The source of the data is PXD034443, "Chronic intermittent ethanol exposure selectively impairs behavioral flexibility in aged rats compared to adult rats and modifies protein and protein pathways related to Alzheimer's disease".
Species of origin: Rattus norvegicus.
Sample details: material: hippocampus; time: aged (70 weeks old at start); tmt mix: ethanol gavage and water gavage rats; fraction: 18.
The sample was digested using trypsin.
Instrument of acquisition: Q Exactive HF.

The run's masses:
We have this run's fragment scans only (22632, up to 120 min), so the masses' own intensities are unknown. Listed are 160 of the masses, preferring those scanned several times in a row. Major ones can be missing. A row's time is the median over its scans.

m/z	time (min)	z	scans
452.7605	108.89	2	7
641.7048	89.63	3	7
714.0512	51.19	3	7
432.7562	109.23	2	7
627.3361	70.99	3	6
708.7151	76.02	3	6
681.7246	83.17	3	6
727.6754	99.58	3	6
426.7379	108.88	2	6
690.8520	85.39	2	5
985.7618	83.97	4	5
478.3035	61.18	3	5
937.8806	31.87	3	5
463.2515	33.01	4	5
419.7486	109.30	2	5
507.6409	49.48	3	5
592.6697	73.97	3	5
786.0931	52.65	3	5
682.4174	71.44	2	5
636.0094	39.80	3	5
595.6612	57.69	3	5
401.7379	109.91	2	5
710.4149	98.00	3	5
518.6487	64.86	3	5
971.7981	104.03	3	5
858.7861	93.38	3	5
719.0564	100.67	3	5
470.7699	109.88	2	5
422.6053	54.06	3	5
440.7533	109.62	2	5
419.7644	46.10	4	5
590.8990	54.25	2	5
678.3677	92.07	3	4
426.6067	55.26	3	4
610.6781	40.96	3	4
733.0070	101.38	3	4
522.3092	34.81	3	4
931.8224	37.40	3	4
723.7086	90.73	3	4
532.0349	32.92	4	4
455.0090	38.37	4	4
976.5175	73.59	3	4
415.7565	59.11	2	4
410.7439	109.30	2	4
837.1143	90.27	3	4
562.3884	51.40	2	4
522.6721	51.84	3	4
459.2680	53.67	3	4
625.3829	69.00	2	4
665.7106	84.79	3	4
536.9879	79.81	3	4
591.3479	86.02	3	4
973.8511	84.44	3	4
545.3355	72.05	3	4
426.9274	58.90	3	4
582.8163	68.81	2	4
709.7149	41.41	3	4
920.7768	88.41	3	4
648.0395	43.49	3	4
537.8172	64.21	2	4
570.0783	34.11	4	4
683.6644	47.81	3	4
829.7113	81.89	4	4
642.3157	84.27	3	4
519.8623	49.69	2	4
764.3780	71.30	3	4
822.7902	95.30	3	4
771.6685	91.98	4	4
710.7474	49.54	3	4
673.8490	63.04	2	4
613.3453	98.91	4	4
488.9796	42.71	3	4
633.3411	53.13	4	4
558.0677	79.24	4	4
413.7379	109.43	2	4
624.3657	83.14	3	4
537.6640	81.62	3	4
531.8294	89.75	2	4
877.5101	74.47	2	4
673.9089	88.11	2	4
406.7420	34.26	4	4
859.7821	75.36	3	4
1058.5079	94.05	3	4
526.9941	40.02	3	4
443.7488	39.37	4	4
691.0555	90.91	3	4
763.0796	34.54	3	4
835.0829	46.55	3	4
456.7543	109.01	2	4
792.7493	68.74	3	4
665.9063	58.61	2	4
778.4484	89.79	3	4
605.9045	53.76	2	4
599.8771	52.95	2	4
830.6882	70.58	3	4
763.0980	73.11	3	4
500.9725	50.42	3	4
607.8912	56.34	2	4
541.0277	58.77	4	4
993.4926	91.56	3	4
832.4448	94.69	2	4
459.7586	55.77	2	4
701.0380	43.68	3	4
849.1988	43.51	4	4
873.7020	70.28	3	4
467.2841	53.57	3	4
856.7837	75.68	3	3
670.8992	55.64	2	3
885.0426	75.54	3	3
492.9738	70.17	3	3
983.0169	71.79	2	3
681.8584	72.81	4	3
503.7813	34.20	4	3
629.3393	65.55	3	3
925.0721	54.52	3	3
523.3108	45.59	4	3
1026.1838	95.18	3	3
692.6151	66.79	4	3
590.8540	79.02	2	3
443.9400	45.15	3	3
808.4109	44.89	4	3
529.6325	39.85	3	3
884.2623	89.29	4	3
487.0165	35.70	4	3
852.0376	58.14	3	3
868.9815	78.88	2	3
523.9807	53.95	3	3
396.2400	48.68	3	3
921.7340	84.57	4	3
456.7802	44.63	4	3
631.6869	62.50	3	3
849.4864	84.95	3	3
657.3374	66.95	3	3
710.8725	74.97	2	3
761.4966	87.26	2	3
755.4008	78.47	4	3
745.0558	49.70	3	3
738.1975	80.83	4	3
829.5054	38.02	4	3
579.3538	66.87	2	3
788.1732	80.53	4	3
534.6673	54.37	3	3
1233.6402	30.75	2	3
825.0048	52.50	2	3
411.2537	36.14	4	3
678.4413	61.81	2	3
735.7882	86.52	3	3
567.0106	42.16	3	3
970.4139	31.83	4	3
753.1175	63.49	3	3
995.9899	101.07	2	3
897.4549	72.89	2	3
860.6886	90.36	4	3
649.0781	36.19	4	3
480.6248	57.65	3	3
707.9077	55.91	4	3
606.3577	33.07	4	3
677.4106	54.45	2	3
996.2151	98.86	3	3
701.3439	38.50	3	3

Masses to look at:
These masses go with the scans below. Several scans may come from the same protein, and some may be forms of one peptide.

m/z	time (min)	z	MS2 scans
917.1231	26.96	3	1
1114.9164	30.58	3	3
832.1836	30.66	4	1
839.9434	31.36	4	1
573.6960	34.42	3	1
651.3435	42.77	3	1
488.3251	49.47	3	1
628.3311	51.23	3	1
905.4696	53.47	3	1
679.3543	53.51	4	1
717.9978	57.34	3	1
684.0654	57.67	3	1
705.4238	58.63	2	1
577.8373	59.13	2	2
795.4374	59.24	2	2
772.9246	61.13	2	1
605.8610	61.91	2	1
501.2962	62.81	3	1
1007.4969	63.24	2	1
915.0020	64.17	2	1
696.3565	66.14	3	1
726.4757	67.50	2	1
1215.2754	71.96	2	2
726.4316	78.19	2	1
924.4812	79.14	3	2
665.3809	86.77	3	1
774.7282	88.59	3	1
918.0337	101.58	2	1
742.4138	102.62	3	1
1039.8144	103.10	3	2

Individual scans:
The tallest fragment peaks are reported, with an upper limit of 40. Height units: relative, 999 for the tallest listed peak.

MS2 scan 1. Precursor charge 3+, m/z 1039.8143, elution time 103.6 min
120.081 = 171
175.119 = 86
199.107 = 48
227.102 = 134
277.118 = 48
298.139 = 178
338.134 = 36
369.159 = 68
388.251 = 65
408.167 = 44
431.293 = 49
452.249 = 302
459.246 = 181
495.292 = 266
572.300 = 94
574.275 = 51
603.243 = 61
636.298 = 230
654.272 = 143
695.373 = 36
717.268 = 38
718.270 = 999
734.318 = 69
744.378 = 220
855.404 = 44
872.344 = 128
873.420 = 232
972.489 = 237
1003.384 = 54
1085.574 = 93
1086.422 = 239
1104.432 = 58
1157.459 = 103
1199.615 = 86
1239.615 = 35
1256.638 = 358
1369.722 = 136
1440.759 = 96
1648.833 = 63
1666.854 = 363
Assignments: 175.119 is y1 +R | 459.246 is y3 +FH | 574.275 is y4 +D | 744.378 is y6 +GL | 873.420 is y7 +E | 972.489 is y8 +V | 1085.574 is y9 +L | 1199.615 is y10 +N | 1256.638 is y11 +G | 1369.722 is y12 +L | 1440.759 is y13 +A | 1666.854 is y15 +PE | 452.249 is b1 +(tmtpro)-M(ox) | 603.243 is b2 +C(triox) | 718.270 is b3 +D | 872.344 is b5 +PG | 1003.384 is b6 +M | 1104.432 is b7 +T | 855.404 is y7-H2O | 1239.615 is y11-NH3 | 1648.833 is y15-H2O | 654.272 is b3-CH4SO | 1086.422 is b7-H2O | 1157.459 is b8-H2O | 199.107 is internal EP-CO | 227.102 is internal EP | 277.118 is internal FE | 298.139 is internal PEA | 120.081 is imm F
Putative peptide: (tmtpro)-M(ox)C(triox)DPGMTAFEPEALGNLVEGLDFHR [high]
Source protein: Calcium/calmodulin-dependent protein kinase type II subunit alpha (Camk2a, P11275)

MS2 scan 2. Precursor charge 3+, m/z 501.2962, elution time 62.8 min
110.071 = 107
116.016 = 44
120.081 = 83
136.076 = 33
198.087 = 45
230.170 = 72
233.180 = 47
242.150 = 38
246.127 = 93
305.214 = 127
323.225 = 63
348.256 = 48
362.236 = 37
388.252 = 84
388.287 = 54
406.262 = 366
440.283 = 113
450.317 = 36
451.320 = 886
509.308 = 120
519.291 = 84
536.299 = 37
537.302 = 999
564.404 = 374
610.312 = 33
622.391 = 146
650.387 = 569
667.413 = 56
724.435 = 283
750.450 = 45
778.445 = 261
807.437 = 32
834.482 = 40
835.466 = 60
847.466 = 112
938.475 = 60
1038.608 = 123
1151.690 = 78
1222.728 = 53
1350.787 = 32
Assignments: 451.320 is y1 +K(tmtpro) | 564.404 is y2 +L | 724.435 is y3 +C(cam) | 406.262 is b1 +(tmtpro)-T | 537.302 is b2 +M | 650.387 is b3 +L | 778.445 is b4 +Q | 938.475 is b5 +C(cam) | 834.482 is y4-H2O | 835.466 is y4-NH3 | 519.291 is b2-H2O | 509.308 is a2 | 622.391 is a3 | 750.450 is a4 | 242.150 is internal LQ | 305.214 is intact tag
Putative peptide: (tmtpro)-TMLQC(cam)LK(tmtpro) [very high]
Source protein: Golgi apparatus protein 1 (Glg1, Q62638)

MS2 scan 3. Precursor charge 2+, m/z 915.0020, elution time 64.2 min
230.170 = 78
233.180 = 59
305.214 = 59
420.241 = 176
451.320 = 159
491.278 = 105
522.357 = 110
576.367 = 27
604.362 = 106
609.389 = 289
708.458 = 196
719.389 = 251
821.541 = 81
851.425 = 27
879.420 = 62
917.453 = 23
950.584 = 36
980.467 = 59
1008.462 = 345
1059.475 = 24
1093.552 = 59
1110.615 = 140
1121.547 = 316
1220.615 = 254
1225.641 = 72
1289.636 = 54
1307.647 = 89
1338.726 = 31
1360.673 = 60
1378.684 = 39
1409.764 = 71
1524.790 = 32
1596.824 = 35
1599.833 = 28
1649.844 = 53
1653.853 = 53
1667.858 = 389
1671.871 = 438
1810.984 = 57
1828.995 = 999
Assignments: 451.320 is y1 +K(tmtpro) | 522.357 is y2 +A | 609.389 is y3 +S | 708.458 is y4 +V | 821.541 is y5 +I | 950.584 is y6 +E | 1110.615 is y7 +C(cam) | 1225.641 is y8 +D | 1338.726 is y9 +L | 1409.764 is y10 +A | 420.241 is b1 +(tmtpro)-D | 491.278 is b2 +A | 604.362 is b3 +L | 719.389 is b4 +D | 879.420 is b5 +C(cam) | 1008.462 is b6 +E | 1121.547 is b7 +I | 1220.615 is b8 +V | 1307.647 is b9 +S | 1378.684 is b10 +A | 1289.636 is b9-H2O | 1360.673 is b10-H2O | 576.367 is a3 | 851.425 is a5 | 980.467 is a6 | 1093.552 is a7 | 1828.995 is parent | 305.214 is intact tag
Putative peptide: (tmtpro)-DALDC(cam)EIVSAK(tmtpro) [very high]
Source protein: Adenylyl cyclase-associated protein 2 (Cap2, P52481)

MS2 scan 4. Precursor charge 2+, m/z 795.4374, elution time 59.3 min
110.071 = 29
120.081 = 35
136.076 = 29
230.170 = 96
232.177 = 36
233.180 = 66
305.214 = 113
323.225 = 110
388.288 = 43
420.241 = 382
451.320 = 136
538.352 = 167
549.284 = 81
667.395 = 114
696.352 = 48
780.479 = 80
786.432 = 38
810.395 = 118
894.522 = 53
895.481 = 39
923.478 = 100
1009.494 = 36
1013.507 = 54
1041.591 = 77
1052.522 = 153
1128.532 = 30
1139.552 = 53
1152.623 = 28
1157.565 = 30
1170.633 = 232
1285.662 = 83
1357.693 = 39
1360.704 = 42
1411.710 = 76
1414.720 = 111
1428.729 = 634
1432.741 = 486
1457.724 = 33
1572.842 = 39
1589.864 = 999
Assignments: 451.320 is y1 +K(tmtpro) | 538.352 is y2 +S | 667.395 is y3 +E | 780.479 is y4 +L | 894.522 is y5 +N | 1041.591 is y6 +F | 1170.633 is y7 +E | 420.241 is b1 +(tmtpro)-N(deam) | 549.284 is b2 +E | 696.352 is b3 +F | 810.395 is b4 +N | 923.478 is b5 +L | 1052.522 is b6 +E | 1139.552 is b7 +S | 1152.623 is y7-H2O | 895.481 is a5 | 786.432 is parent-H2O 2+ | 1589.864 is parent | 120.081 is imm F | 305.214 is intact tag
Putative peptide: (tmtpro)-N(deam)EFNLESK(tmtpro) [very high]
Source protein: Ras-related protein Rab-11A (Rab11a, P62494) (or a close relative)

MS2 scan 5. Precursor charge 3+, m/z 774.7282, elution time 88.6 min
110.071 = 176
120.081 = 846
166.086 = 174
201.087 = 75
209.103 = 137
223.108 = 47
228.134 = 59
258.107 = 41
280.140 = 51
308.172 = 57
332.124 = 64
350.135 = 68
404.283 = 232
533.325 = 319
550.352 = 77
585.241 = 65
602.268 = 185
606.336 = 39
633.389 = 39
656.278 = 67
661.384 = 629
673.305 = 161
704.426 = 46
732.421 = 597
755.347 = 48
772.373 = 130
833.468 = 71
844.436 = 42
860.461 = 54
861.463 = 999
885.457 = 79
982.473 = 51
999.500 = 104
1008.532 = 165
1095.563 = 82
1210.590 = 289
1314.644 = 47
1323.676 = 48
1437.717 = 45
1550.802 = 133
Assignments: 166.086 is y1 +F | 223.108 is y2 +G | 602.268 is y6 | 673.305 is y7 +A | 772.373 is y8 +V | 885.457 is y9 +L | 999.500 is y10 +N | 1314.644 is y13 +SDL | 404.283 is b1 +(tmtpro)-V | 533.325 is b2 +E | 661.384 is b3 +Q | 732.421 is b4 +A | 861.463 is b5 +E | 1008.532 is b6 +F | 1095.563 is b7 +S | 1210.590 is b8 +D | 1323.676 is b9 +L | 1437.717 is b10 +N | 1550.802 is b11 +L | 585.241 is y6-NH3 | 656.278 is y7-NH3 | 755.347 is y8-NH3 | 982.473 is y10-NH3 | 844.436 is b5-NH3 | 633.389 is a3 | 704.426 is a4 | 833.468 is a5 | 201.087 is internal AE | 209.103 is internal AH | 228.134 is internal LN | 258.107 is internal EQ | 280.140 is internal AHA | 308.172 is internal VAH | 332.124 is internal FSD-H2O | 350.135 is internal FSD | 110.071 is imm H | 120.081 is imm F
Putative peptide: (tmtpro)-VEQAEFSDLNLVAHANGGF [very high]
Source protein: Synapsin-1 (Syn1, P09951)

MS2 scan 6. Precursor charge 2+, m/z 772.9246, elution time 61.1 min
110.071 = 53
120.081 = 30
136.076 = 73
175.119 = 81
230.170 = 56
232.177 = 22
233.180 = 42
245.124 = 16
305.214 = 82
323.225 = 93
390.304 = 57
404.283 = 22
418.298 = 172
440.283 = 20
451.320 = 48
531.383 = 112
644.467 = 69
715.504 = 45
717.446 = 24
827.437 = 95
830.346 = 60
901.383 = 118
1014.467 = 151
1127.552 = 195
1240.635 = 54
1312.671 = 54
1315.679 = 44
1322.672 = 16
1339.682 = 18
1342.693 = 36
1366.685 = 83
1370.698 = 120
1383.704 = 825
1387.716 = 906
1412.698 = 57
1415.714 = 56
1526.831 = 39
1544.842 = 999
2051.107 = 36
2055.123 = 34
Assignments: 175.119 is y1 +R | 830.346 is y7 | 901.383 is y8 +A | 1014.467 is y9 +I | 1127.552 is y10 +I | 418.298 is b1 +(tmtpro)-L | 531.383 is b2 +I | 644.467 is b3 +I | 715.504 is b4 +A | 245.124 is y2-NH3 | 390.304 is a1 | 1544.842 is parent | 136.076 is imm Y | 305.214 is intact tag
Putative peptide: (tmtpro)-LIIAGTSC(cam)YSR [very high]
Source protein: Serine hydroxymethyltransferase (Shmt1, Q6TXG7)

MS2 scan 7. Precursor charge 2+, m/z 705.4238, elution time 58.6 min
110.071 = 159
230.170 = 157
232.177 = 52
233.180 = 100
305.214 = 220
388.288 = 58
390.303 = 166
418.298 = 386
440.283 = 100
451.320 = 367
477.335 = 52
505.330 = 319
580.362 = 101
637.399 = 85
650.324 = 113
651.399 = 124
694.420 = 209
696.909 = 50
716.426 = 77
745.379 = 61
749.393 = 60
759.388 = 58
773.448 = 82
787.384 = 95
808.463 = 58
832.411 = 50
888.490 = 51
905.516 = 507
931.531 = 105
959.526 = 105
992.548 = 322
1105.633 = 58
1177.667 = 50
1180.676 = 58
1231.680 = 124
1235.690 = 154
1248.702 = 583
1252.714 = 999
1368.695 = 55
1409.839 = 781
Assignments: 451.320 is y1 +K(tmtpro) | 637.399 is y2 +W | 694.420 is y3 +G | 808.463 is y4 +N | 905.516 is y5 +P | 992.548 is y6 +S | 418.298 is b1 +(tmtpro)-L | 505.330 is b2 +S | 716.426 is b4 +PN | 773.448 is b5 +G | 959.526 is b6 +W | 888.490 is y5-NH3 | 390.303 is a1 | 477.335 is a2 | 931.531 is a6 | 696.909 is parent-NH3 2+ | 1409.839 is parent | 305.214 is intact tag
Putative peptide: (tmtpro)-LSPNGWK(tmtpro) [very high]
Source protein: 2,4-dienoyl-CoA reductase [(3E)-enoyl-CoA-producing], mitochondrial (Decr1, Q64591)

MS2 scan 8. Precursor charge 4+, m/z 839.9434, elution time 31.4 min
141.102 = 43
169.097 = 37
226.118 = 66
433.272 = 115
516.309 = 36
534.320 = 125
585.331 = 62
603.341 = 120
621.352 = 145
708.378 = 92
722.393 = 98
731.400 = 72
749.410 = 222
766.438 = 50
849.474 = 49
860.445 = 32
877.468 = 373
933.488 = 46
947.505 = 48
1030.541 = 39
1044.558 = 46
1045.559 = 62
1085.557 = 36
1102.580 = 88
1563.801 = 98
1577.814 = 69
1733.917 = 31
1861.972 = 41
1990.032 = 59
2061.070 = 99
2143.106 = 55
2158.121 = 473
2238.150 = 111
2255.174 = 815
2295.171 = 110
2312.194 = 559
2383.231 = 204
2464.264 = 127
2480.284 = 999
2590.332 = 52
Assignments: 708.378 is y7 | 933.488 is y9 +PQ | 1030.541 is y10 +P | 1563.801 is y16 | 1733.917 is y17 +R(me) | 1861.972 is y18 +Q | 1990.032 is y19 +Q | 2061.070 is y20 +A | 2158.121 is y21 +P | 2255.174 is y22 +P | 2312.194 is y23 +G | 2383.231 is y24 +A | 2480.284 is y25 +P | 433.272 is b1 +(tmtpro)-Q | 534.320 is b2 +T | 621.352 is b3 +S | 749.410 is b4 +Q | 877.468 is b5 +Q | 1045.559 is b7 +PA | 1102.580 is b8 +G | 2238.150 is y22-NH3 | 2295.171 is y23-NH3 | 516.309 is b2-H2O | 603.341 is b3-H2O | 731.400 is b4-H2O | 860.445 is b5-NH3 | 1085.557 is b8-NH3 | 849.474 is a5 | 141.102 is internal PA-CO | 169.097 is internal PA | 226.118 is internal QP
Putative peptide: (tmtpro)-QTSQQPAGPPAQQR(me)PPPQGGPPQPGPGPQR [high]
Source protein: Synapsin-1 (Syn1, P09951)

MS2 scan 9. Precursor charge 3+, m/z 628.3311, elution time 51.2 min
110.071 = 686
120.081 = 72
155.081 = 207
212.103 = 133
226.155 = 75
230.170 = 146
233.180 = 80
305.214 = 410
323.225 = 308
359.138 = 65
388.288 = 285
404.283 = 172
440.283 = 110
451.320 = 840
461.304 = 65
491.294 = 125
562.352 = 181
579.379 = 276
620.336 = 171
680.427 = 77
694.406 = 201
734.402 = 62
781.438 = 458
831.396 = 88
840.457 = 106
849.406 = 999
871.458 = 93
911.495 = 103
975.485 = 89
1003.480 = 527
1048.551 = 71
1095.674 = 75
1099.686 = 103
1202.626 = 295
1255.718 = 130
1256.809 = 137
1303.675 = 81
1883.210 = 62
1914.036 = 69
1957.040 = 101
Assignments: 451.320 is y1 +K(tmtpro) | 579.379 is y2 +Q | 694.406 is y3 +N(deam) | 781.438 is y4 +S | 491.294 is b1 +(tmtpro)-W | 620.336 is b2 +E | 849.406 is b5 +GGD | 1003.480 is b7 +PG | 562.352 is y2-NH3 | 831.396 is b5-H2O | 975.485 is a7 | 155.081 is internal PG | 305.214 is intact tag
Putative peptide: (tmtpro)-WEGGDPGVSN(deam)QK(tmtpro) [very high]
Source protein: Heat shock 70 kDa protein 12A (Hspa12a, A0A8I6A691)

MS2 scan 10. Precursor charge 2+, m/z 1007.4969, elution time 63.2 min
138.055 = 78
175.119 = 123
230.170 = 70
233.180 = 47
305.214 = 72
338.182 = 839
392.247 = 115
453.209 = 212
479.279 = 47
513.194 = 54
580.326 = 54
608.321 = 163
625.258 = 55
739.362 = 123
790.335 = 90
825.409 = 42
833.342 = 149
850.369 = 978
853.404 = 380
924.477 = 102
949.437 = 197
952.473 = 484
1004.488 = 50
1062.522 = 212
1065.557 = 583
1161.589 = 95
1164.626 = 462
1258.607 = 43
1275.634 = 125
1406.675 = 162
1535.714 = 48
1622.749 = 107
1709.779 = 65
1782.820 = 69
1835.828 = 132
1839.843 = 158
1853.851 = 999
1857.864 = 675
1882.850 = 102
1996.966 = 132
Assignments: 175.119 is y1 +R | 338.182 is y2 +Y | 453.209 is y3 +D | 625.258 is y5 +GD | 850.369 is y7 +PQ | 949.437 is y8 +V | 1062.522 is y9 +L | 1161.589 is y10 +V | 1275.634 is y11 +N | 1406.675 is y12 +M | 1535.714 is y13 +E | 1622.749 is y14 +S | 392.247 is b1 +(tmtpro)-S | 479.279 is b2 +S | 608.321 is b3 +E | 739.362 is b4 +M | 853.404 is b5 +N | 952.473 is b6 +V | 1065.557 is b7 +L | 1164.626 is b8 +V | 833.342 is y7-NH3 | 1258.607 is y11-NH3 | 580.326 is a3 | 825.409 is a5 | 924.477 is a6 | 513.194 is internal PQGDD | 305.214 is intact tag
Putative peptide: (tmtpro)-SSEMNVLVPQGDDYR [very high]
Source protein: Adenylyl cyclase-associated protein 2 (Cap2, P52481)

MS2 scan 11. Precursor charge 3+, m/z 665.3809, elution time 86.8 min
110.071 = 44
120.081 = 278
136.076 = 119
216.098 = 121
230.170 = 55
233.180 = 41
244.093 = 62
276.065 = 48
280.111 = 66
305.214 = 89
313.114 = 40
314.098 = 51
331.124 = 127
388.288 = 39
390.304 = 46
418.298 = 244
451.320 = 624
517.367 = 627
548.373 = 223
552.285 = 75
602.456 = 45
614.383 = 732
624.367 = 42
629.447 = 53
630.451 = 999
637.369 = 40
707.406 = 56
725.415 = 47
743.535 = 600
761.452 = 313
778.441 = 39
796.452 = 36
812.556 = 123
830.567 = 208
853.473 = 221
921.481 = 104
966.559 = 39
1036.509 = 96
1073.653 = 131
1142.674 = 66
Assignments: 451.320 is y1 +K(tmtpro) | 614.383 is y2 +Y | 761.452 is y3 +F | 921.481 is y4 +C(cam) | 1036.509 is y5 +D | 418.298 is b1 +(tmtpro)-L | 517.367 is b2 +V | 630.451 is b3 +I | 743.535 is b4 +L | 830.567 is b5 +S | 1073.653 is b7 +QD | 812.556 is b5-H2O | 390.304 is a1 | 602.456 is a3 | 216.098 is internal SQ | 244.093 is internal QD | 276.065 is internal DC(cam) | 313.114 is internal SQD-H2O | 331.124 is internal SQD | 120.081 is imm F | 136.076 is imm Y | 305.214 is intact tag
Putative peptide: (tmtpro)-LVILSQDC(cam)FYK(tmtpro) [very high]
Source protein: Uridine-cytidine kinase (Uck1, F7EXY3)

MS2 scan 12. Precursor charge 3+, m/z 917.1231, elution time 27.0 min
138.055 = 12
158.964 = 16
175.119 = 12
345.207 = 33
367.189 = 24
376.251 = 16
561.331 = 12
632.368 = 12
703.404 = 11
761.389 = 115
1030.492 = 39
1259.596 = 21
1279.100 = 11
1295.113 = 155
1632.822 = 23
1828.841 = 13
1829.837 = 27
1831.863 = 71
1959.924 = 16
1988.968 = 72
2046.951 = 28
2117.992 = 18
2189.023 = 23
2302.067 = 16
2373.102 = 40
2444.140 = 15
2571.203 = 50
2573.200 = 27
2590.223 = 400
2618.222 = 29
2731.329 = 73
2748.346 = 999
Assignments: 175.119 is y1 +R | 761.389 is y9 | 1030.492 is y12 +PGD | 1831.863 is y22 | 1959.924 is y24 +GA | 2046.951 is y25 +S | 2117.992 is y26 +A | 2189.023 is y27 +A | 376.251 is b1 +(tmtpro)-A | 561.331 is b3 +AN | 632.368 is b4 +A | 703.404 is b5 +A | 1988.968 is b21
Putative peptide: (tmtpro)-AANAASGAGGSSAAAGSRPGDGGSLGSGAR [high]
Source protein: Protein CDV3 homolog (Cdv3, Q5XIM5)

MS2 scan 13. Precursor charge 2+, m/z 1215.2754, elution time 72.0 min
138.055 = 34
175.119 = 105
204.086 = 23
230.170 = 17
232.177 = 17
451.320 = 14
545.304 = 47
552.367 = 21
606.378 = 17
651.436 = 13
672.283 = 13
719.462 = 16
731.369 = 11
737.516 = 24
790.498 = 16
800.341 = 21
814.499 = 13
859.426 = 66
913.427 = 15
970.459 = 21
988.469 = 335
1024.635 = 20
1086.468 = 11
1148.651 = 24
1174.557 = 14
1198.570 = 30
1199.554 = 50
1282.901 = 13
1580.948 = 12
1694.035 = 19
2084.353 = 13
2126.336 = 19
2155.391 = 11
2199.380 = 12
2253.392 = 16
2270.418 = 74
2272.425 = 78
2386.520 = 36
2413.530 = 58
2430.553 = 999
Assignments: 175.119 is y1 +R | 737.516 is b1 +(tmtpro)-K(tmtpro) | 1282.901 is b3 +LK(tmtpro)
Putative peptide: (tmtpro)-K(tmtpro)LK(tmtpro)GAILTTMLATR [low]
Source protein: Calcium/calmodulin-dependent protein kinase type II subunit alpha (Camk2a, P11275) (or a close relative), if the peptide is right

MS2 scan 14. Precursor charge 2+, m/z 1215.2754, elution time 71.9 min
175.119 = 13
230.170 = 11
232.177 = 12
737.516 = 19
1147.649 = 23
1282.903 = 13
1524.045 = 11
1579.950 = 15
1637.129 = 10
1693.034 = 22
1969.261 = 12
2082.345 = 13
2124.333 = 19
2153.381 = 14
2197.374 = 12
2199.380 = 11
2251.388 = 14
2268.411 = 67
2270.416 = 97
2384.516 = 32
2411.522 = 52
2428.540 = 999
Assignments: 175.119 is y1 +R | 1147.649 is y11 | 1579.950 is y12 +K(tmtpro) | 1693.034 is y13 +L | 737.516 is b1 +(tmtpro)-K(tmtpro) | 1282.903 is b3 +LK(tmtpro) | 1524.045 is b6 +GAI | 1637.129 is b7 +L
Putative peptide: (tmtpro)-K(tmtpro)LK(tmtpro)GAILTTMLATR [high]
Source protein: Calcium/calmodulin-dependent protein kinase type II subunit alpha (Camk2a, P11275) (or a close relative)

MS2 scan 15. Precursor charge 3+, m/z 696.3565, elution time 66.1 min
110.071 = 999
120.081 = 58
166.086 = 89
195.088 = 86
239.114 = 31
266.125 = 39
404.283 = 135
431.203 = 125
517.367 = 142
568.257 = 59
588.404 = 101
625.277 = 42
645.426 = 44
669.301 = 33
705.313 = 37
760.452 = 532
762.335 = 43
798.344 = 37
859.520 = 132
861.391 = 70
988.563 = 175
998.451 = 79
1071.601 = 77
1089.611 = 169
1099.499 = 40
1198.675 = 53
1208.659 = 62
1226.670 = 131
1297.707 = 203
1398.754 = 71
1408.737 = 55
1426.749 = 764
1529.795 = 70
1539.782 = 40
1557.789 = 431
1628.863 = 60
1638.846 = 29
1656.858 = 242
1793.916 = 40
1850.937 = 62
Assignments: 166.086 is y1 +F | 431.203 is y4 +HGA | 861.391 is y8 | 998.451 is y9 +H | 1099.499 is y10 +T | 404.283 is b1 +(tmtpro)-V | 517.367 is b2 +L | 588.404 is b3 +A | 645.426 is b4 +G | 760.452 is b5 +D | 859.520 is b6 +V | 988.563 is b7 +E | 1089.611 is b8 +T | 1226.670 is b9 +H | 1297.707 is b10 +A | 1426.749 is b11 +E | 1557.789 is b12 +M | 1656.858 is b13 +V | 1793.916 is b14 +H | 1850.937 is b15 +G | 1071.601 is b8-H2O | 1208.659 is b9-H2O | 1408.737 is b11-H2O | 1539.782 is b12-H2O | 1638.846 is b13-H2O | 1198.675 is a9 | 1398.754 is a11 | 1529.795 is a12 | 1628.863 is a13 | 195.088 is internal HG | 239.114 is internal TH | 266.125 is internal HGA | 110.071 is imm H | 120.081 is imm F
Putative peptide: (tmtpro)-VLAGDVETHAEMVHGAF [very high]
Source protein: Adenylyl cyclase-associated protein 2 (Cap2, P52481)

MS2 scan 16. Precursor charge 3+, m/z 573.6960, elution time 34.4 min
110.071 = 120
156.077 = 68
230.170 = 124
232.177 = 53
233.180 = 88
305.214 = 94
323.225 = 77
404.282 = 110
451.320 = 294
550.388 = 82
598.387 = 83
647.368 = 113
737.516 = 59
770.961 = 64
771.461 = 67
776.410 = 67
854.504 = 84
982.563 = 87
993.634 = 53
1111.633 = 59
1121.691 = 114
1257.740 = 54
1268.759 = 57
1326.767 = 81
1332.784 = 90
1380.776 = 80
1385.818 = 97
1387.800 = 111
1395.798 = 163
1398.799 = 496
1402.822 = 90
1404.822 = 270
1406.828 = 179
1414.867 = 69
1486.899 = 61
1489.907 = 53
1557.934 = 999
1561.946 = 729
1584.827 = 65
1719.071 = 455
Assignments: 451.320 is y1 +K(tmtpro) | 598.387 is y2 +F | 854.504 is y5 +GAQ | 982.563 is y6 +Q | 737.516 is b1 +(tmtpro)-K(tmtpro) | 993.634 is b4 +QGA | 1121.691 is b5 +Q | 1268.759 is b6 +F | 1719.071 is parent | 305.214 is intact tag
Putative peptide: (tmtpro)-K(tmtpro)QGAQFK(tmtpro) [high]
Source protein: Nuclear pore complex protein Nup98-Nup96 (Nup98, P49793)

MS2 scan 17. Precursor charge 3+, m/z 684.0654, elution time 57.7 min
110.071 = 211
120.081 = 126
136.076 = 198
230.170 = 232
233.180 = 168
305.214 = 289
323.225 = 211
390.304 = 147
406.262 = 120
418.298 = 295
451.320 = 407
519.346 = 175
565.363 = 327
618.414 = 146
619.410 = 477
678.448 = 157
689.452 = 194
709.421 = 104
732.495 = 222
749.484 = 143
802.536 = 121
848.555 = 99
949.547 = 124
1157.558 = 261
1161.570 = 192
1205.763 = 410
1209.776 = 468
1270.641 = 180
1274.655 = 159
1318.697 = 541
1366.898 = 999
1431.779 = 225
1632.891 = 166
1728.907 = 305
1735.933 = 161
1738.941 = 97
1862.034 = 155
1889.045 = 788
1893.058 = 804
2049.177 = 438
Assignments: none made
Putative peptide: unknown

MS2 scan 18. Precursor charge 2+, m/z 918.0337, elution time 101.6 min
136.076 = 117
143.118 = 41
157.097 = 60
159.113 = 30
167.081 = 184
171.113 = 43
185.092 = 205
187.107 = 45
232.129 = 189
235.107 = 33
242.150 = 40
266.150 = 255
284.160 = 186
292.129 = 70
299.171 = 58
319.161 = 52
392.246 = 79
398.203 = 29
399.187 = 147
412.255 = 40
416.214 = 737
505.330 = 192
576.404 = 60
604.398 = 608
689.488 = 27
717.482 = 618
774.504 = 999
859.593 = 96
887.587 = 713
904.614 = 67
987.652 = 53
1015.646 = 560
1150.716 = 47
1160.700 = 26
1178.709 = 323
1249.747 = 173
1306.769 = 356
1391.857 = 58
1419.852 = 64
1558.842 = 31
Assignments: 232.129 is y2 +VN | 319.161 is y3 +S | 416.214 is y4 +P | 392.246 is b1 +(tmtpro)-S | 505.330 is b2 +L | 604.398 is b3 +V | 717.482 is b4 +I | 774.504 is b5 +G | 887.587 is b6 +L | 1015.646 is b7 +Q | 1178.709 is b8 +Y | 1249.747 is b9 +A | 1306.769 is b10 +G | 1419.852 is b11 +I | 398.203 is y4-H2O | 399.187 is y4-NH3 | 1160.700 is b8-H2O | 576.404 is a3 | 689.488 is a4 | 859.593 is a6 | 987.652 is a7 | 1150.716 is a8 | 1391.857 is a11 | 143.118 is internal IG-CO | 157.097 is internal PS-CO | 159.113 is internal SV-CO | 167.081 is internal PS-H2O | 171.113 is internal IG | 185.092 is internal PS | 187.107 is internal SV | 235.107 is internal YA | 242.150 is internal LQ | 266.150 is internal PSV-H2O | 284.160 is internal PSV | 292.129 is internal QY | 299.171 is internal GLQ | 412.255 is internal IGLQ | 136.076 is imm Y
Putative peptide: (tmtpro)-SLVIGLQYAGIPSVN [very high]
Source protein: Synapsin-1 (Syn1, P09951)

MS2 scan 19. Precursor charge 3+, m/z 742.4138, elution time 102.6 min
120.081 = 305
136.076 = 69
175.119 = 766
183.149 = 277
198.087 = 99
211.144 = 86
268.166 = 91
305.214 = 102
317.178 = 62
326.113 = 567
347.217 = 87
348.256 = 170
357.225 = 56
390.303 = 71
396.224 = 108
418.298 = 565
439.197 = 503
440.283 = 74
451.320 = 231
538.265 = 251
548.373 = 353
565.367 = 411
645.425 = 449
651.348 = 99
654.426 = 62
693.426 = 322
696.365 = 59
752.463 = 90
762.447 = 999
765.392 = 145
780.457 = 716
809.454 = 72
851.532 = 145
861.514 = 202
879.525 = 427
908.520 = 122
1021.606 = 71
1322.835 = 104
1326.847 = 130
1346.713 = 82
Assignments: 175.119 is y1 +R | 326.113 is y2 +C(triox) | 439.197 is y3 +L | 538.265 is y4 +V | 651.348 is y5 +L | 765.392 is y6 +N | 1346.713 is y12 | 418.298 is b1 +(tmtpro)-L | 565.367 is b2 +F | 693.426 is b3 +Q | 780.457 is b4 +S | 879.525 is b5 +V | 762.447 is b4-H2O | 861.514 is b5-H2O | 390.303 is a1 | 752.463 is a4 | 851.532 is a5 | 183.149 is internal PI-CO | 211.144 is internal PI | 268.166 is internal PIG | 396.224 is internal PIGQ | 440.283 is internal NLVL | 120.081 is imm F | 305.214 is intact tag
Putative peptide: (tmtpro)-LFQSVPIGQSVNLVLC(triox)R [high]
Source protein: Membrane-associated guanylate kinase, WW and PDZ domain-containing protein 2 (Magi2, O88382)

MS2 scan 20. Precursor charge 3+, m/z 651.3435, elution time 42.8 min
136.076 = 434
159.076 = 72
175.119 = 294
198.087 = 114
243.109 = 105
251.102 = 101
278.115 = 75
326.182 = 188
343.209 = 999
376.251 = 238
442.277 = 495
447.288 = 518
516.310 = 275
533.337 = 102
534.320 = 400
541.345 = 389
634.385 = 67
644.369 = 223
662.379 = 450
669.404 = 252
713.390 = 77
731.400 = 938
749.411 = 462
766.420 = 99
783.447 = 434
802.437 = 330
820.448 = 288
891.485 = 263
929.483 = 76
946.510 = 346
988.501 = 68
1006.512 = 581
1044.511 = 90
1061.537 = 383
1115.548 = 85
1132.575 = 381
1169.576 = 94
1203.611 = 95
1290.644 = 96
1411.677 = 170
Assignments: 175.119 is y1 +R | 343.209 is y3 +PA | 442.277 is y4 +V | 541.345 is y5 +V | 669.404 is y6 +Q | 783.447 is y7 +N | 946.510 is y8 +Y | 1061.537 is y9 +D | 1132.575 is y10 +A | 1203.611 is y11 +A | 1290.644 is y12 +S | 376.251 is b1 +(tmtpro)-A | 447.288 is b2 +A | 534.320 is b3 +S | 662.379 is b4 +Q | 749.411 is b5 +S | 820.448 is b6 +A | 891.485 is b7 +A | 1006.512 is b8 +D | 1169.576 is b9 +Y | 1411.677 is b11 +NQ | 326.182 is y3-NH3 | 766.420 is y7-NH3 | 929.483 is y8-NH3 | 1044.511 is y9-NH3 | 1115.548 is y10-NH3 | 516.310 is b3-H2O | 644.369 is b4-H2O | 731.400 is b5-H2O | 802.437 is b6-H2O | 988.501 is b8-H2O | 634.385 is a4 | 159.076 is internal AS | 243.109 is internal NQ | 278.115 is internal YN | 136.076 is imm Y
Putative peptide: (tmtpro)-AASQSAADYNQVVPAR [very high]
Source protein: Rho GTPase-activating protein 21 (Arhgap21, A0A8I6GDA1)

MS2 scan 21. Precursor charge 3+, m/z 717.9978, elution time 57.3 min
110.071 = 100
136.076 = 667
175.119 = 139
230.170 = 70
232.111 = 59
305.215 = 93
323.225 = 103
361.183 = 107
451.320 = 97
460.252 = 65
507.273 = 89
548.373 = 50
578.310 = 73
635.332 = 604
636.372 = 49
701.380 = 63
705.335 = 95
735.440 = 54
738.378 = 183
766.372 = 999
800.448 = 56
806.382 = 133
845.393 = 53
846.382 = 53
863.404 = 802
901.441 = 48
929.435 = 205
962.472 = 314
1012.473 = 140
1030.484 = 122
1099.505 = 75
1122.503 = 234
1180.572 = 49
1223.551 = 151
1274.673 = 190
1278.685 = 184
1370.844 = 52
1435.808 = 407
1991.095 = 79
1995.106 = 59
Assignments: 175.119 is y1 +R | 361.183 is y3 +GE | 460.252 is y4 +V | 705.335 is y6 +NM | 806.382 is y7 +T | 863.404 is y8 +G | 962.472 is y9 +V | 1122.503 is y10 +C(cam) | 1223.551 is y11 +T | 507.273 is b2 +(tmtpro)-SD | 578.310 is b3 +A | 635.332 is b4 +G | 766.372 is b5 +M | 929.435 is b6 +Y | 1030.484 is b7 +T | 845.393 is y8-H2O | 846.382 is y8-NH3 | 1012.473 is b7-H2O | 738.378 is a5 | 901.441 is a6 | 136.076 is imm Y | 305.215 is intact tag
Putative peptide: (tmtpro)-SDAGMYTC(cam)VGTNMVGER [very high]
Source protein: Roundabout guidance receptor 2 (Robo2, F1M950)

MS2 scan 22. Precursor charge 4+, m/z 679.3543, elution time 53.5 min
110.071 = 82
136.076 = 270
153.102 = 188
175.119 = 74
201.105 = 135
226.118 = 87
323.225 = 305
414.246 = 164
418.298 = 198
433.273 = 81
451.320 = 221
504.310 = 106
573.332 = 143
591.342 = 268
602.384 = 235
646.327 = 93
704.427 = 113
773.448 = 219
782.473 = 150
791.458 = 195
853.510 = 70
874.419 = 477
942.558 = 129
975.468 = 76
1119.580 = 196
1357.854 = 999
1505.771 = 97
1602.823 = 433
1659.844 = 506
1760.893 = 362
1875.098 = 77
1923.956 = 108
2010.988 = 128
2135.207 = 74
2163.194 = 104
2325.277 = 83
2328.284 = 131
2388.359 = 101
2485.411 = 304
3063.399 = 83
Assignments: 175.119 is y1 +R | 646.327 is y6 | 874.419 is y8 +PM | 975.468 is y9 +T | 418.298 is b1 +(tmtpro)-L | 602.384 is b3 +PS | 942.558 is b7 | 782.473 is b5-H2O | 853.510 is b6-H2O
Putative peptide: (tmtpro)-LPSPTAAPQQSASQATPMTQGQGR [high]
Source protein: Synapsin-1 (Syn1, P09951)

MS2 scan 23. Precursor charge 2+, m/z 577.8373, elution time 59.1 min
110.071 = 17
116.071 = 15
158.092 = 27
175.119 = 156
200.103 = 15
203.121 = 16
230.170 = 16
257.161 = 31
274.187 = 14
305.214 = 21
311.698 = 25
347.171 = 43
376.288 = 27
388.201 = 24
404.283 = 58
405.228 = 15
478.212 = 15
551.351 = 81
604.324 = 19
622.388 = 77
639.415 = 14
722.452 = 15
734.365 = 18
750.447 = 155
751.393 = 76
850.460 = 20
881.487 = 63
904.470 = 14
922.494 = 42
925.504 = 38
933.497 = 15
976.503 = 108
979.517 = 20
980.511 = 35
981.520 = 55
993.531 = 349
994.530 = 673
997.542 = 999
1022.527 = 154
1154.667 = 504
Assignments: 175.119 is y1 +R | 274.187 is y2 +V | 405.228 is y3 +M | 604.324 is y5 +AQ | 751.393 is y6 +F | 404.283 is b1 +(tmtpro)-V | 551.351 is b2 +F | 622.388 is b3 +A | 750.447 is b4 +Q | 881.487 is b5 +M | 158.092 is y1-NH3 | 257.161 is y2-NH3 | 388.201 is y3-NH3 | 734.365 is y6-NH3 | 376.288 is a1 | 722.452 is a4 | 1154.667 is parent | 347.171 is internal FAQ | 478.212 is internal FAQM | 305.214 is intact tag
Putative peptide: (tmtpro)-VFAQMVR [very high]
Source protein: Synapsin-1 (Syn1, P09951)

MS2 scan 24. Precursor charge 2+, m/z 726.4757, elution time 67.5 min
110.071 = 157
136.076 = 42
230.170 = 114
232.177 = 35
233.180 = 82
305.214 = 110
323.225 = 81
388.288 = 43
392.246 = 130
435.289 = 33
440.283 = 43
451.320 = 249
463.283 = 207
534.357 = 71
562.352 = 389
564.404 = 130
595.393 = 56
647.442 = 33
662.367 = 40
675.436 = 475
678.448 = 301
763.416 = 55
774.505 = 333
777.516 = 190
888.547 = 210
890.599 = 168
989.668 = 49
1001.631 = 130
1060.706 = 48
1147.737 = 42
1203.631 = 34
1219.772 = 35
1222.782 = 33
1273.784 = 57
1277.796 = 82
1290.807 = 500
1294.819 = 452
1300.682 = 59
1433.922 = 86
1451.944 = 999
Assignments: 451.320 is y1 +K(tmtpro) | 564.404 is y2 +L | 678.448 is y3 +N | 777.516 is y4 +V | 890.599 is y5 +L | 989.668 is y6 +V | 1060.706 is y7 +A | 392.246 is b1 +(tmtpro)-S | 463.283 is b2 +A | 562.352 is b3 +V | 675.436 is b4 +L | 774.505 is b5 +V | 888.547 is b6 +N | 1001.631 is b7 +L | 435.289 is a2 | 534.357 is a3 | 647.442 is a4 | 1451.944 is parent | 305.214 is intact tag
Putative peptide: (tmtpro)-SAVLVNLK(tmtpro) [very high]
Source protein: Roundabout guidance receptor 2 (Robo2, F1M950)

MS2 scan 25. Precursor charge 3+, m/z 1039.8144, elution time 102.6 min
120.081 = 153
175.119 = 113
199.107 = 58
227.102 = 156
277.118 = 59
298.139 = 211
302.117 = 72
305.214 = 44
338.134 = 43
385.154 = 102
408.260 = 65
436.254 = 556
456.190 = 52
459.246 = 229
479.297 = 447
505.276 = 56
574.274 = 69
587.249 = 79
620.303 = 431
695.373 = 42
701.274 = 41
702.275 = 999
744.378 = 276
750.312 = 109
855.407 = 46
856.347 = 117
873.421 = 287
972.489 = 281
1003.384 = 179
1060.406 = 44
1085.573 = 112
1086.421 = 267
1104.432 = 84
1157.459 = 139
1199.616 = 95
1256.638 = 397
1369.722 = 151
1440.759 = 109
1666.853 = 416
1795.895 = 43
Same precursor as scan 1. A modification may sit on another residue here, which would move the fragments between the two sites. Recurring here: scan 1's y7, y8, y9, y10, y11, y12, y13 and y15.
Assignments: 175.119 is y1 +R | 459.246 is y3 +FH | 574.274 is y4 +D | 744.378 is y6 +GL | 873.421 is y7 +E | 972.489 is y8 +V | 1085.573 is y9 +L | 1199.616 is y10 +N | 1256.638 is y11 +G | 1369.722 is y12 +L | 1440.759 is y13 +A | 1666.853 is y15 +PE | 1795.895 is y16 +E | 436.254 is b1 +(tmtpro)-M | 587.249 is b2 +C(triox) | 702.275 is b3 +D | 856.347 is b5 +PG | 1003.384 is b6 +M(ox) | 1104.432 is b7 +T | 855.407 is y7-H2O | 620.303 is y11-NH3 2+ | 1086.421 is b7-H2O | 1157.459 is b8-H2O | 408.260 is a1 | 199.107 is internal EP-CO | 227.102 is internal EP | 277.118 is internal FE | 298.139 is internal PEA | 302.117 is internal PGM(ox) | 120.081 is imm F | 305.214 is intact tag
Putative peptide: (tmtpro)-MC(triox)DPGM(ox)TAFEPEALGNLVEGLDFHR [moderate]; (tmtpro)-MC(triox)DP(ox)GMTAFEPEALGNLVEGLDFHR [very low]
Source protein: Calcium/calmodulin-dependent protein kinase type II subunit alpha (Camk2a, P11275)

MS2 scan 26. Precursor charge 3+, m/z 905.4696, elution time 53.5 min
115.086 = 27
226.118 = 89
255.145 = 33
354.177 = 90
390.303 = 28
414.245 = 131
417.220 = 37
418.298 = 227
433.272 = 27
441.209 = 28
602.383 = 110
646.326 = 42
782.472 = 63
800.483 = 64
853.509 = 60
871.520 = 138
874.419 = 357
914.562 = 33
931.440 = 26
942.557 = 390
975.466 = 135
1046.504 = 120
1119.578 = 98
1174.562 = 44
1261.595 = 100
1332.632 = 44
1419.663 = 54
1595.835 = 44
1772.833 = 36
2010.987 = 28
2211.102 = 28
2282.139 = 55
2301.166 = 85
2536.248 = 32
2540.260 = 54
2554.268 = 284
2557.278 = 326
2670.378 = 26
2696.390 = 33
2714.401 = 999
The same neutral mass as scan 22, at another charge and at about the same time. Recurring here: scan 22's b1, b3, b7, y6, y8 and y9.
Assignments: 417.220 is y4 | 646.326 is y6 +TQ | 874.419 is y8 +PM | 975.466 is y9 +T | 1046.504 is y10 +A | 1174.562 is y11 +Q | 1261.595 is y12 +S | 1332.632 is y13 +A | 1419.663 is y14 +S | 1772.833 is y17 +PQQ | 418.298 is b1 +(tmtpro)-L | 602.383 is b3 +PS | 800.483 is b5 +PT | 871.520 is b6 +A | 942.557 is b7 +A | 2540.260 is b23 | 782.472 is b5-H2O | 853.509 is b6-H2O | 390.303 is a1 | 914.562 is a7 | 226.118 is internal PQ | 354.177 is internal PQQ | 441.209 is internal PQQS
Putative peptide: (tmtpro)-LPSPTAAPQQSASQATPMTQGQGR [very high]
Source protein: Synapsin-1 (Syn1, P09951)

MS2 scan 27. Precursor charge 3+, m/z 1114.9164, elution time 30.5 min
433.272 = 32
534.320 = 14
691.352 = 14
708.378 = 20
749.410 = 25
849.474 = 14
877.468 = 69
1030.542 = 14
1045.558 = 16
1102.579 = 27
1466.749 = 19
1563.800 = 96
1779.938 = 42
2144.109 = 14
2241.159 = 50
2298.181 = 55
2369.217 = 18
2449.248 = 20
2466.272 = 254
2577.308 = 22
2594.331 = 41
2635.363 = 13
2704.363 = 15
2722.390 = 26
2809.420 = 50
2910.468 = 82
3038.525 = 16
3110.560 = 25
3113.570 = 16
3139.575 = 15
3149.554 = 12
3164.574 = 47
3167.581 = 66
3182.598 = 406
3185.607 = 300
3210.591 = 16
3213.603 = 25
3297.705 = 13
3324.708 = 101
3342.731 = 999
Relative to scan 8, the neutral mass is about 14.02 Da lighter. Recurring here: scan 8's b2, b4, b5, b7, b8, y7, y10 and y16. Shifted by that mass: that scan's y21 to 2144.109, y22 to 2241.159, y23 to 2298.181, y24 to 2369.217, y25 to 2466.272.
Assignments: 708.378 is y7 | 1030.542 is y10 +PPQ | 1466.749 is y15 | 1563.800 is y16 +P | 2144.109 is y21 | 2241.159 is y22 +P | 2298.181 is y23 +G | 2369.217 is y24 +A | 2466.272 is y25 +P | 2594.331 is y26 +Q | 2722.390 is y27 +Q | 2809.420 is y28 +S | 2910.468 is y29 +T | 433.272 is b1 +(tmtpro)-Q | 534.320 is b2 +T | 749.410 is b4 +SQ | 877.468 is b5 +Q | 1045.558 is b7 +PA | 1102.579 is b8 +G | 1779.938 is b14 | 2635.363 is b23 | 691.352 is y7-NH3 | 2449.248 is y25-NH3 | 2577.308 is y26-NH3 | 849.474 is a5 | 3342.731 is parent
Putative peptide: (tmtpro)-QTSQQPAGPPAQQRPPPQGGPPQPGPGPQR [high]
Source protein: Synapsin-1 (Syn1, P09951)

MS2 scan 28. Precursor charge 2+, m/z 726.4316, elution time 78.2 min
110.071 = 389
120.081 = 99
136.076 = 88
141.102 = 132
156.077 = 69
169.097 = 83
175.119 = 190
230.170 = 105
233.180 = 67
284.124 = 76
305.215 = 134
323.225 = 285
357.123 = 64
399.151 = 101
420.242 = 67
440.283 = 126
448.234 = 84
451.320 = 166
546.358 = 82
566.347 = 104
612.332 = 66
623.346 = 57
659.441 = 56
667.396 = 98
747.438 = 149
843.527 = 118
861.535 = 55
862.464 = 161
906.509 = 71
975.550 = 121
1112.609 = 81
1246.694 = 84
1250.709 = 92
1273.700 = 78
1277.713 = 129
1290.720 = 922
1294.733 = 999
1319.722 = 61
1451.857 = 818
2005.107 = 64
Against scan 14, this peptide measures about 977.69 Da lighter. The peaks in common include that scan's y1. Moved by the same mass: that scan's b6 to 546.358 (b3 here), b7 to 659.441 (b4 here).
Assignments: 175.119 is y1 +R | 906.509 is y8 | 546.358 is b3 +(tmtpro)-GAI | 659.441 is b4 +L | 861.535 is b6 +TT | 843.527 is b6-H2O | 1451.857 is parent | 305.215 is intact tag
Putative peptide: (tmtpro)-GAILTTMLATR [high]
Source protein: Calcium/calmodulin-dependent protein kinase type II subunit alpha (Camk2a, P11275) (or a close relative)

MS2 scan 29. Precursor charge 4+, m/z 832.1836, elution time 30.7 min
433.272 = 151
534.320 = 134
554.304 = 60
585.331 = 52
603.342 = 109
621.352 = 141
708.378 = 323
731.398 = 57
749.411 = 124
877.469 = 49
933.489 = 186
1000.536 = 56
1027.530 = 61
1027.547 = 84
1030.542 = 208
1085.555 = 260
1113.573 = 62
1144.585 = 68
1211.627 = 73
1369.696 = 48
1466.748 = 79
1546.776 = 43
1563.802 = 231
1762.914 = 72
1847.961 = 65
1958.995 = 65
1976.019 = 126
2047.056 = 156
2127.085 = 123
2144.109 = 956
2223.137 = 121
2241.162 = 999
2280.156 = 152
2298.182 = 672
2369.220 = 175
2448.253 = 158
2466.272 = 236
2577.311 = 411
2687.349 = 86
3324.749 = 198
Assignments: 554.304 is y5 | 708.378 is y7 +PG | 933.489 is y9 +PQ | 1030.542 is y10 +P | 1144.585 is y12 +GG | 1369.696 is y14 +PQ | 1466.748 is y15 +P | 1563.802 is y16 +P | 1847.961 is y18 +QR | 1976.019 is y19 +Q | 2047.056 is y20 +A | 2144.109 is y21 +P | 2241.162 is y22 +P | 2298.182 is y23 +G | 2369.220 is y24 +A | 2466.272 is y25 +P | 2577.311 is y26 +Q(-nh3) | 433.272 is b1 +(tmtpro)-Q | 534.320 is b2 +T | 621.352 is b3 +S | 749.411 is b4 +Q | 1085.555 is b8 | 1762.914 is b14 | 1027.547 is b17 2+ +PPP | 1546.776 is y16-NH3 | 1958.995 is y19-NH3 | 2127.085 is y21-NH3 | 603.342 is b3-H2O | 731.398 is b4-H2O
Putative peptide: (tmtpro)-QTSQQ(-nh3)PAGPPAQQRPPPQGGPPQPGPGPQR [very low]; (tmtpro)-QTSQQPAGPPAQ(-nh3)QRPPPQGGPPQPGPGPQR [very low]
Source protein: Synapsin-1 (Syn1, P09951), if the peptide is right

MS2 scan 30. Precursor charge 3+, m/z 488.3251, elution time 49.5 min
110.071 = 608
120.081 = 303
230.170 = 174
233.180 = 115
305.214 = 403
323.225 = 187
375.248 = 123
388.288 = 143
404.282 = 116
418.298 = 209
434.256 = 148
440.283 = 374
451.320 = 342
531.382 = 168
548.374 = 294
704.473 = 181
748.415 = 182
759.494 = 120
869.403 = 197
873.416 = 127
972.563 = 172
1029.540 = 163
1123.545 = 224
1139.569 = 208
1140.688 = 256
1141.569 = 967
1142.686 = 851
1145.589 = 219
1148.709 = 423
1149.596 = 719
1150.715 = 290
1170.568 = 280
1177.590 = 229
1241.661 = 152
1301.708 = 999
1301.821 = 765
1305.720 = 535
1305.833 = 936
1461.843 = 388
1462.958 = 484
Assignments: 451.320 is y1 +K(tmtpro) | 548.374 is y2 +P | 704.473 is y3 +R | 418.298 is b1 +(tmtpro)-I | 531.382 is b2 +L | 759.494 is b4 +LD | 1462.958 is parent | 305.214 is intact tag
Putative peptide: (tmtpro)-ILLDRPK(tmtpro) [high]
Source protein: non-specific serine/threonine protein kinase (Mapkapk5, F1LN87)

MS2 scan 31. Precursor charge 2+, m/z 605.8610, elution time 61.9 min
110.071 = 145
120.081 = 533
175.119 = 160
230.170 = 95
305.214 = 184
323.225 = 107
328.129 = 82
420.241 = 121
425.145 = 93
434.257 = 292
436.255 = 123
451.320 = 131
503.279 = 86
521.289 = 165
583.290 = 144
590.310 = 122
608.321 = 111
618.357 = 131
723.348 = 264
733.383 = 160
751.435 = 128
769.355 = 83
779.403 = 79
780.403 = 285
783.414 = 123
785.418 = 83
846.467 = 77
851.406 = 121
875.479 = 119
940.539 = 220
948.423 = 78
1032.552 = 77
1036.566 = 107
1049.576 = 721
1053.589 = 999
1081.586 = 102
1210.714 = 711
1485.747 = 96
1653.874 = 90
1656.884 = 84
Assignments: 175.119 is y1 +R | 751.435 is b4 | 1210.714 is parent | 305.214 is intact tag
Putative peptide: (tmtpro)-LTTMLATR [low]
Source protein: Calcium/calmodulin-dependent protein kinase type II subunit alpha (Camk2a, P11275) (or a close relative), if the peptide is right

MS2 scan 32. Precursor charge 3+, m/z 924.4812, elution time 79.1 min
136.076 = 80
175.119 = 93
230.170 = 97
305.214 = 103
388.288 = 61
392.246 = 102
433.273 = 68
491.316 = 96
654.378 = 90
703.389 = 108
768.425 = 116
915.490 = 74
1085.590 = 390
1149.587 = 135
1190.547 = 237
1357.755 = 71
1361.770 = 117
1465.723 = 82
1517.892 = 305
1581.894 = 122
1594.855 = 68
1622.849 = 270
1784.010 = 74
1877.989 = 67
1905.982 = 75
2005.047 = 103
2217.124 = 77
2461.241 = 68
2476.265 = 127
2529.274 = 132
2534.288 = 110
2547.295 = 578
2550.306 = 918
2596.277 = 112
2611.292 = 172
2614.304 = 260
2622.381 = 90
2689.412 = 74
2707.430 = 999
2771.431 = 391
Assignments: 175.119 is y1 +R | 1149.587 is y9 | 1581.894 is y10 +K(tmtpro) | 392.246 is b1 +(tmtpro)-S | 491.316 is b2 +V | 654.378 is b3 +Y | 768.425 is b4 +N | 915.490 is b5 +F | 1190.547 is b7 +C(cam)D | 1622.849 is b8 +K(tmtpro) | 1905.982 is b10 +PW | 2005.047 is b11 +V | 703.389 is y6-CH4SO | 1085.590 is y9-CH4SO | 1517.892 is y10-CH4SO | 2217.124 is y15-CH4SO | 1594.855 is a8 | 1877.989 is a10 | 2771.431 is parent | 136.076 is imm Y | 305.214 is intact tag
Putative peptide: (tmtpro)-SVYNFC(cam)DK(tmtpro)PWVFAQM(ox)VR [high]
Source protein: Synapsin-1 (Syn1, P09951)

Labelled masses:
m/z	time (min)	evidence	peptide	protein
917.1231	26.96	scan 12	(tmtpro)-AANAASGAGGSSAAAGSRPGDGGSLGSGAR	Cdv3
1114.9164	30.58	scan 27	(tmtpro)-QTSQQPAGPPAQQRPPPQGGPPQPGPGPQR	Syn1
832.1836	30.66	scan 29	(tmtpro)-QTSQQ(-nh3)PAGPPAQQRPPPQGGPPQPGPGPQR (only a guess)	Syn1, if the peptide is right
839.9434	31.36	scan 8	(tmtpro)-QTSQQPAGPPAQQR(me)PPPQGGPPQPGPGPQR	Syn1
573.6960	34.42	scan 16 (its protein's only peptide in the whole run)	(tmtpro)-K(tmtpro)QGAQFK(tmtpro)	Nup98 (rests on one peptide)
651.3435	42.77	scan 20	(tmtpro)-AASQSAADYNQVVPAR	Arhgap21
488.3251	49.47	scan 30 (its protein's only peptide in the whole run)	(tmtpro)-ILLDRPK(tmtpro)	Mapkapk5 (rests on one peptide)
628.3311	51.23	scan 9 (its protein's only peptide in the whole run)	(tmtpro)-WEGGDPGVSN(deam)QK(tmtpro)	Hspa12a (rests on one peptide)
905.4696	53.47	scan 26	(tmtpro)-LPSPTAAPQQSASQATPMTQGQGR	Syn1
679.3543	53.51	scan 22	(tmtpro)-LPSPTAAPQQSASQATPMTQGQGR	Syn1
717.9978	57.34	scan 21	(tmtpro)-SDAGMYTC(cam)VGTNMVGER	Robo2
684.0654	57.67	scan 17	unassigned	-
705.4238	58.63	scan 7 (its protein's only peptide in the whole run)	(tmtpro)-LSPNGWK(tmtpro)	Decr1 (rests on one peptide)
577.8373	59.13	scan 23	(tmtpro)-VFAQMVR	Syn1
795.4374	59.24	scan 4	(tmtpro)-N(deam)EFNLESK(tmtpro)	Rab11a (or a close relative)
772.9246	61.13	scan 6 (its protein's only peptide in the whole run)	(tmtpro)-LIIAGTSC(cam)YSR	Shmt1 (rests on one peptide)
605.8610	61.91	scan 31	(tmtpro)-LTTMLATR (uncertain)	Camk2a (or a close relative), if the peptide is right
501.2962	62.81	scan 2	(tmtpro)-TMLQC(cam)LK(tmtpro)	Glg1
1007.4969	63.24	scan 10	(tmtpro)-SSEMNVLVPQGDDYR	Cap2
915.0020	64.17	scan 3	(tmtpro)-DALDC(cam)EIVSAK(tmtpro)	Cap2
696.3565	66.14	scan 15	(tmtpro)-VLAGDVETHAEMVHGAF	Cap2
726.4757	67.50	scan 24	(tmtpro)-SAVLVNLK(tmtpro)	Robo2
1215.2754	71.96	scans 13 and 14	(tmtpro)-K(tmtpro)LK(tmtpro)GAILTTMLATR	Camk2a (or a close relative)
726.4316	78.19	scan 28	(tmtpro)-GAILTTMLATR	Camk2a (or a close relative)
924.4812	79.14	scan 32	(tmtpro)-SVYNFC(cam)DK(tmtpro)PWVFAQM(ox)VR	Syn1
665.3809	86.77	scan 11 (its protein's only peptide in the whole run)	(tmtpro)-LVILSQDC(cam)FYK(tmtpro)	Uck1 (rests on one peptide)
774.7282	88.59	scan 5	(tmtpro)-VEQAEFSDLNLVAHANGGF	Syn1
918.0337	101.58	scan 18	(tmtpro)-SLVIGLQYAGIPSVN	Syn1
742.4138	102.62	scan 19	(tmtpro)-LFQSVPIGQSVNLVLC(triox)R	Magi2
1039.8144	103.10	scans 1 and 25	(tmtpro)-M(ox)C(triox)DPGMTAFEPEALGNLVEGLDFHR	Camk2a

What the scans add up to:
- Scans 1, 14, 25 and 28: 3 peptides of Calcium/calmodulin-dependent protein kinase type II subunit alpha (Camk2a, P11275). These scans cover residues 298-311 and 372-396 of its 478 residues. 2 of the peptides could also come from a close relative. Scans 13 and 31 may belong here too.
- Scans 3, 10 and 15: 3 peptides of Adenylyl cyclase-associated protein 2 (Cap2, P52481). These scans cover residues 67-83 and 426-451 of its 477 residues.
- Scans 5, 8, 18, 22, 23, 26, 27 and 32: 6 peptides of Synapsin-1 (Syn1, P09951). These scans cover residues 143-161, 200-214, 218-234, 445-474 and 506-529 of its 704 residues. Scan 29 may belong here too.
- Scans 21 and 24: 2 peptides of Roundabout guidance receptor 2 (Robo2, F1M950). These scans cover residues 196-212 and 700-707 of its 1533 residues.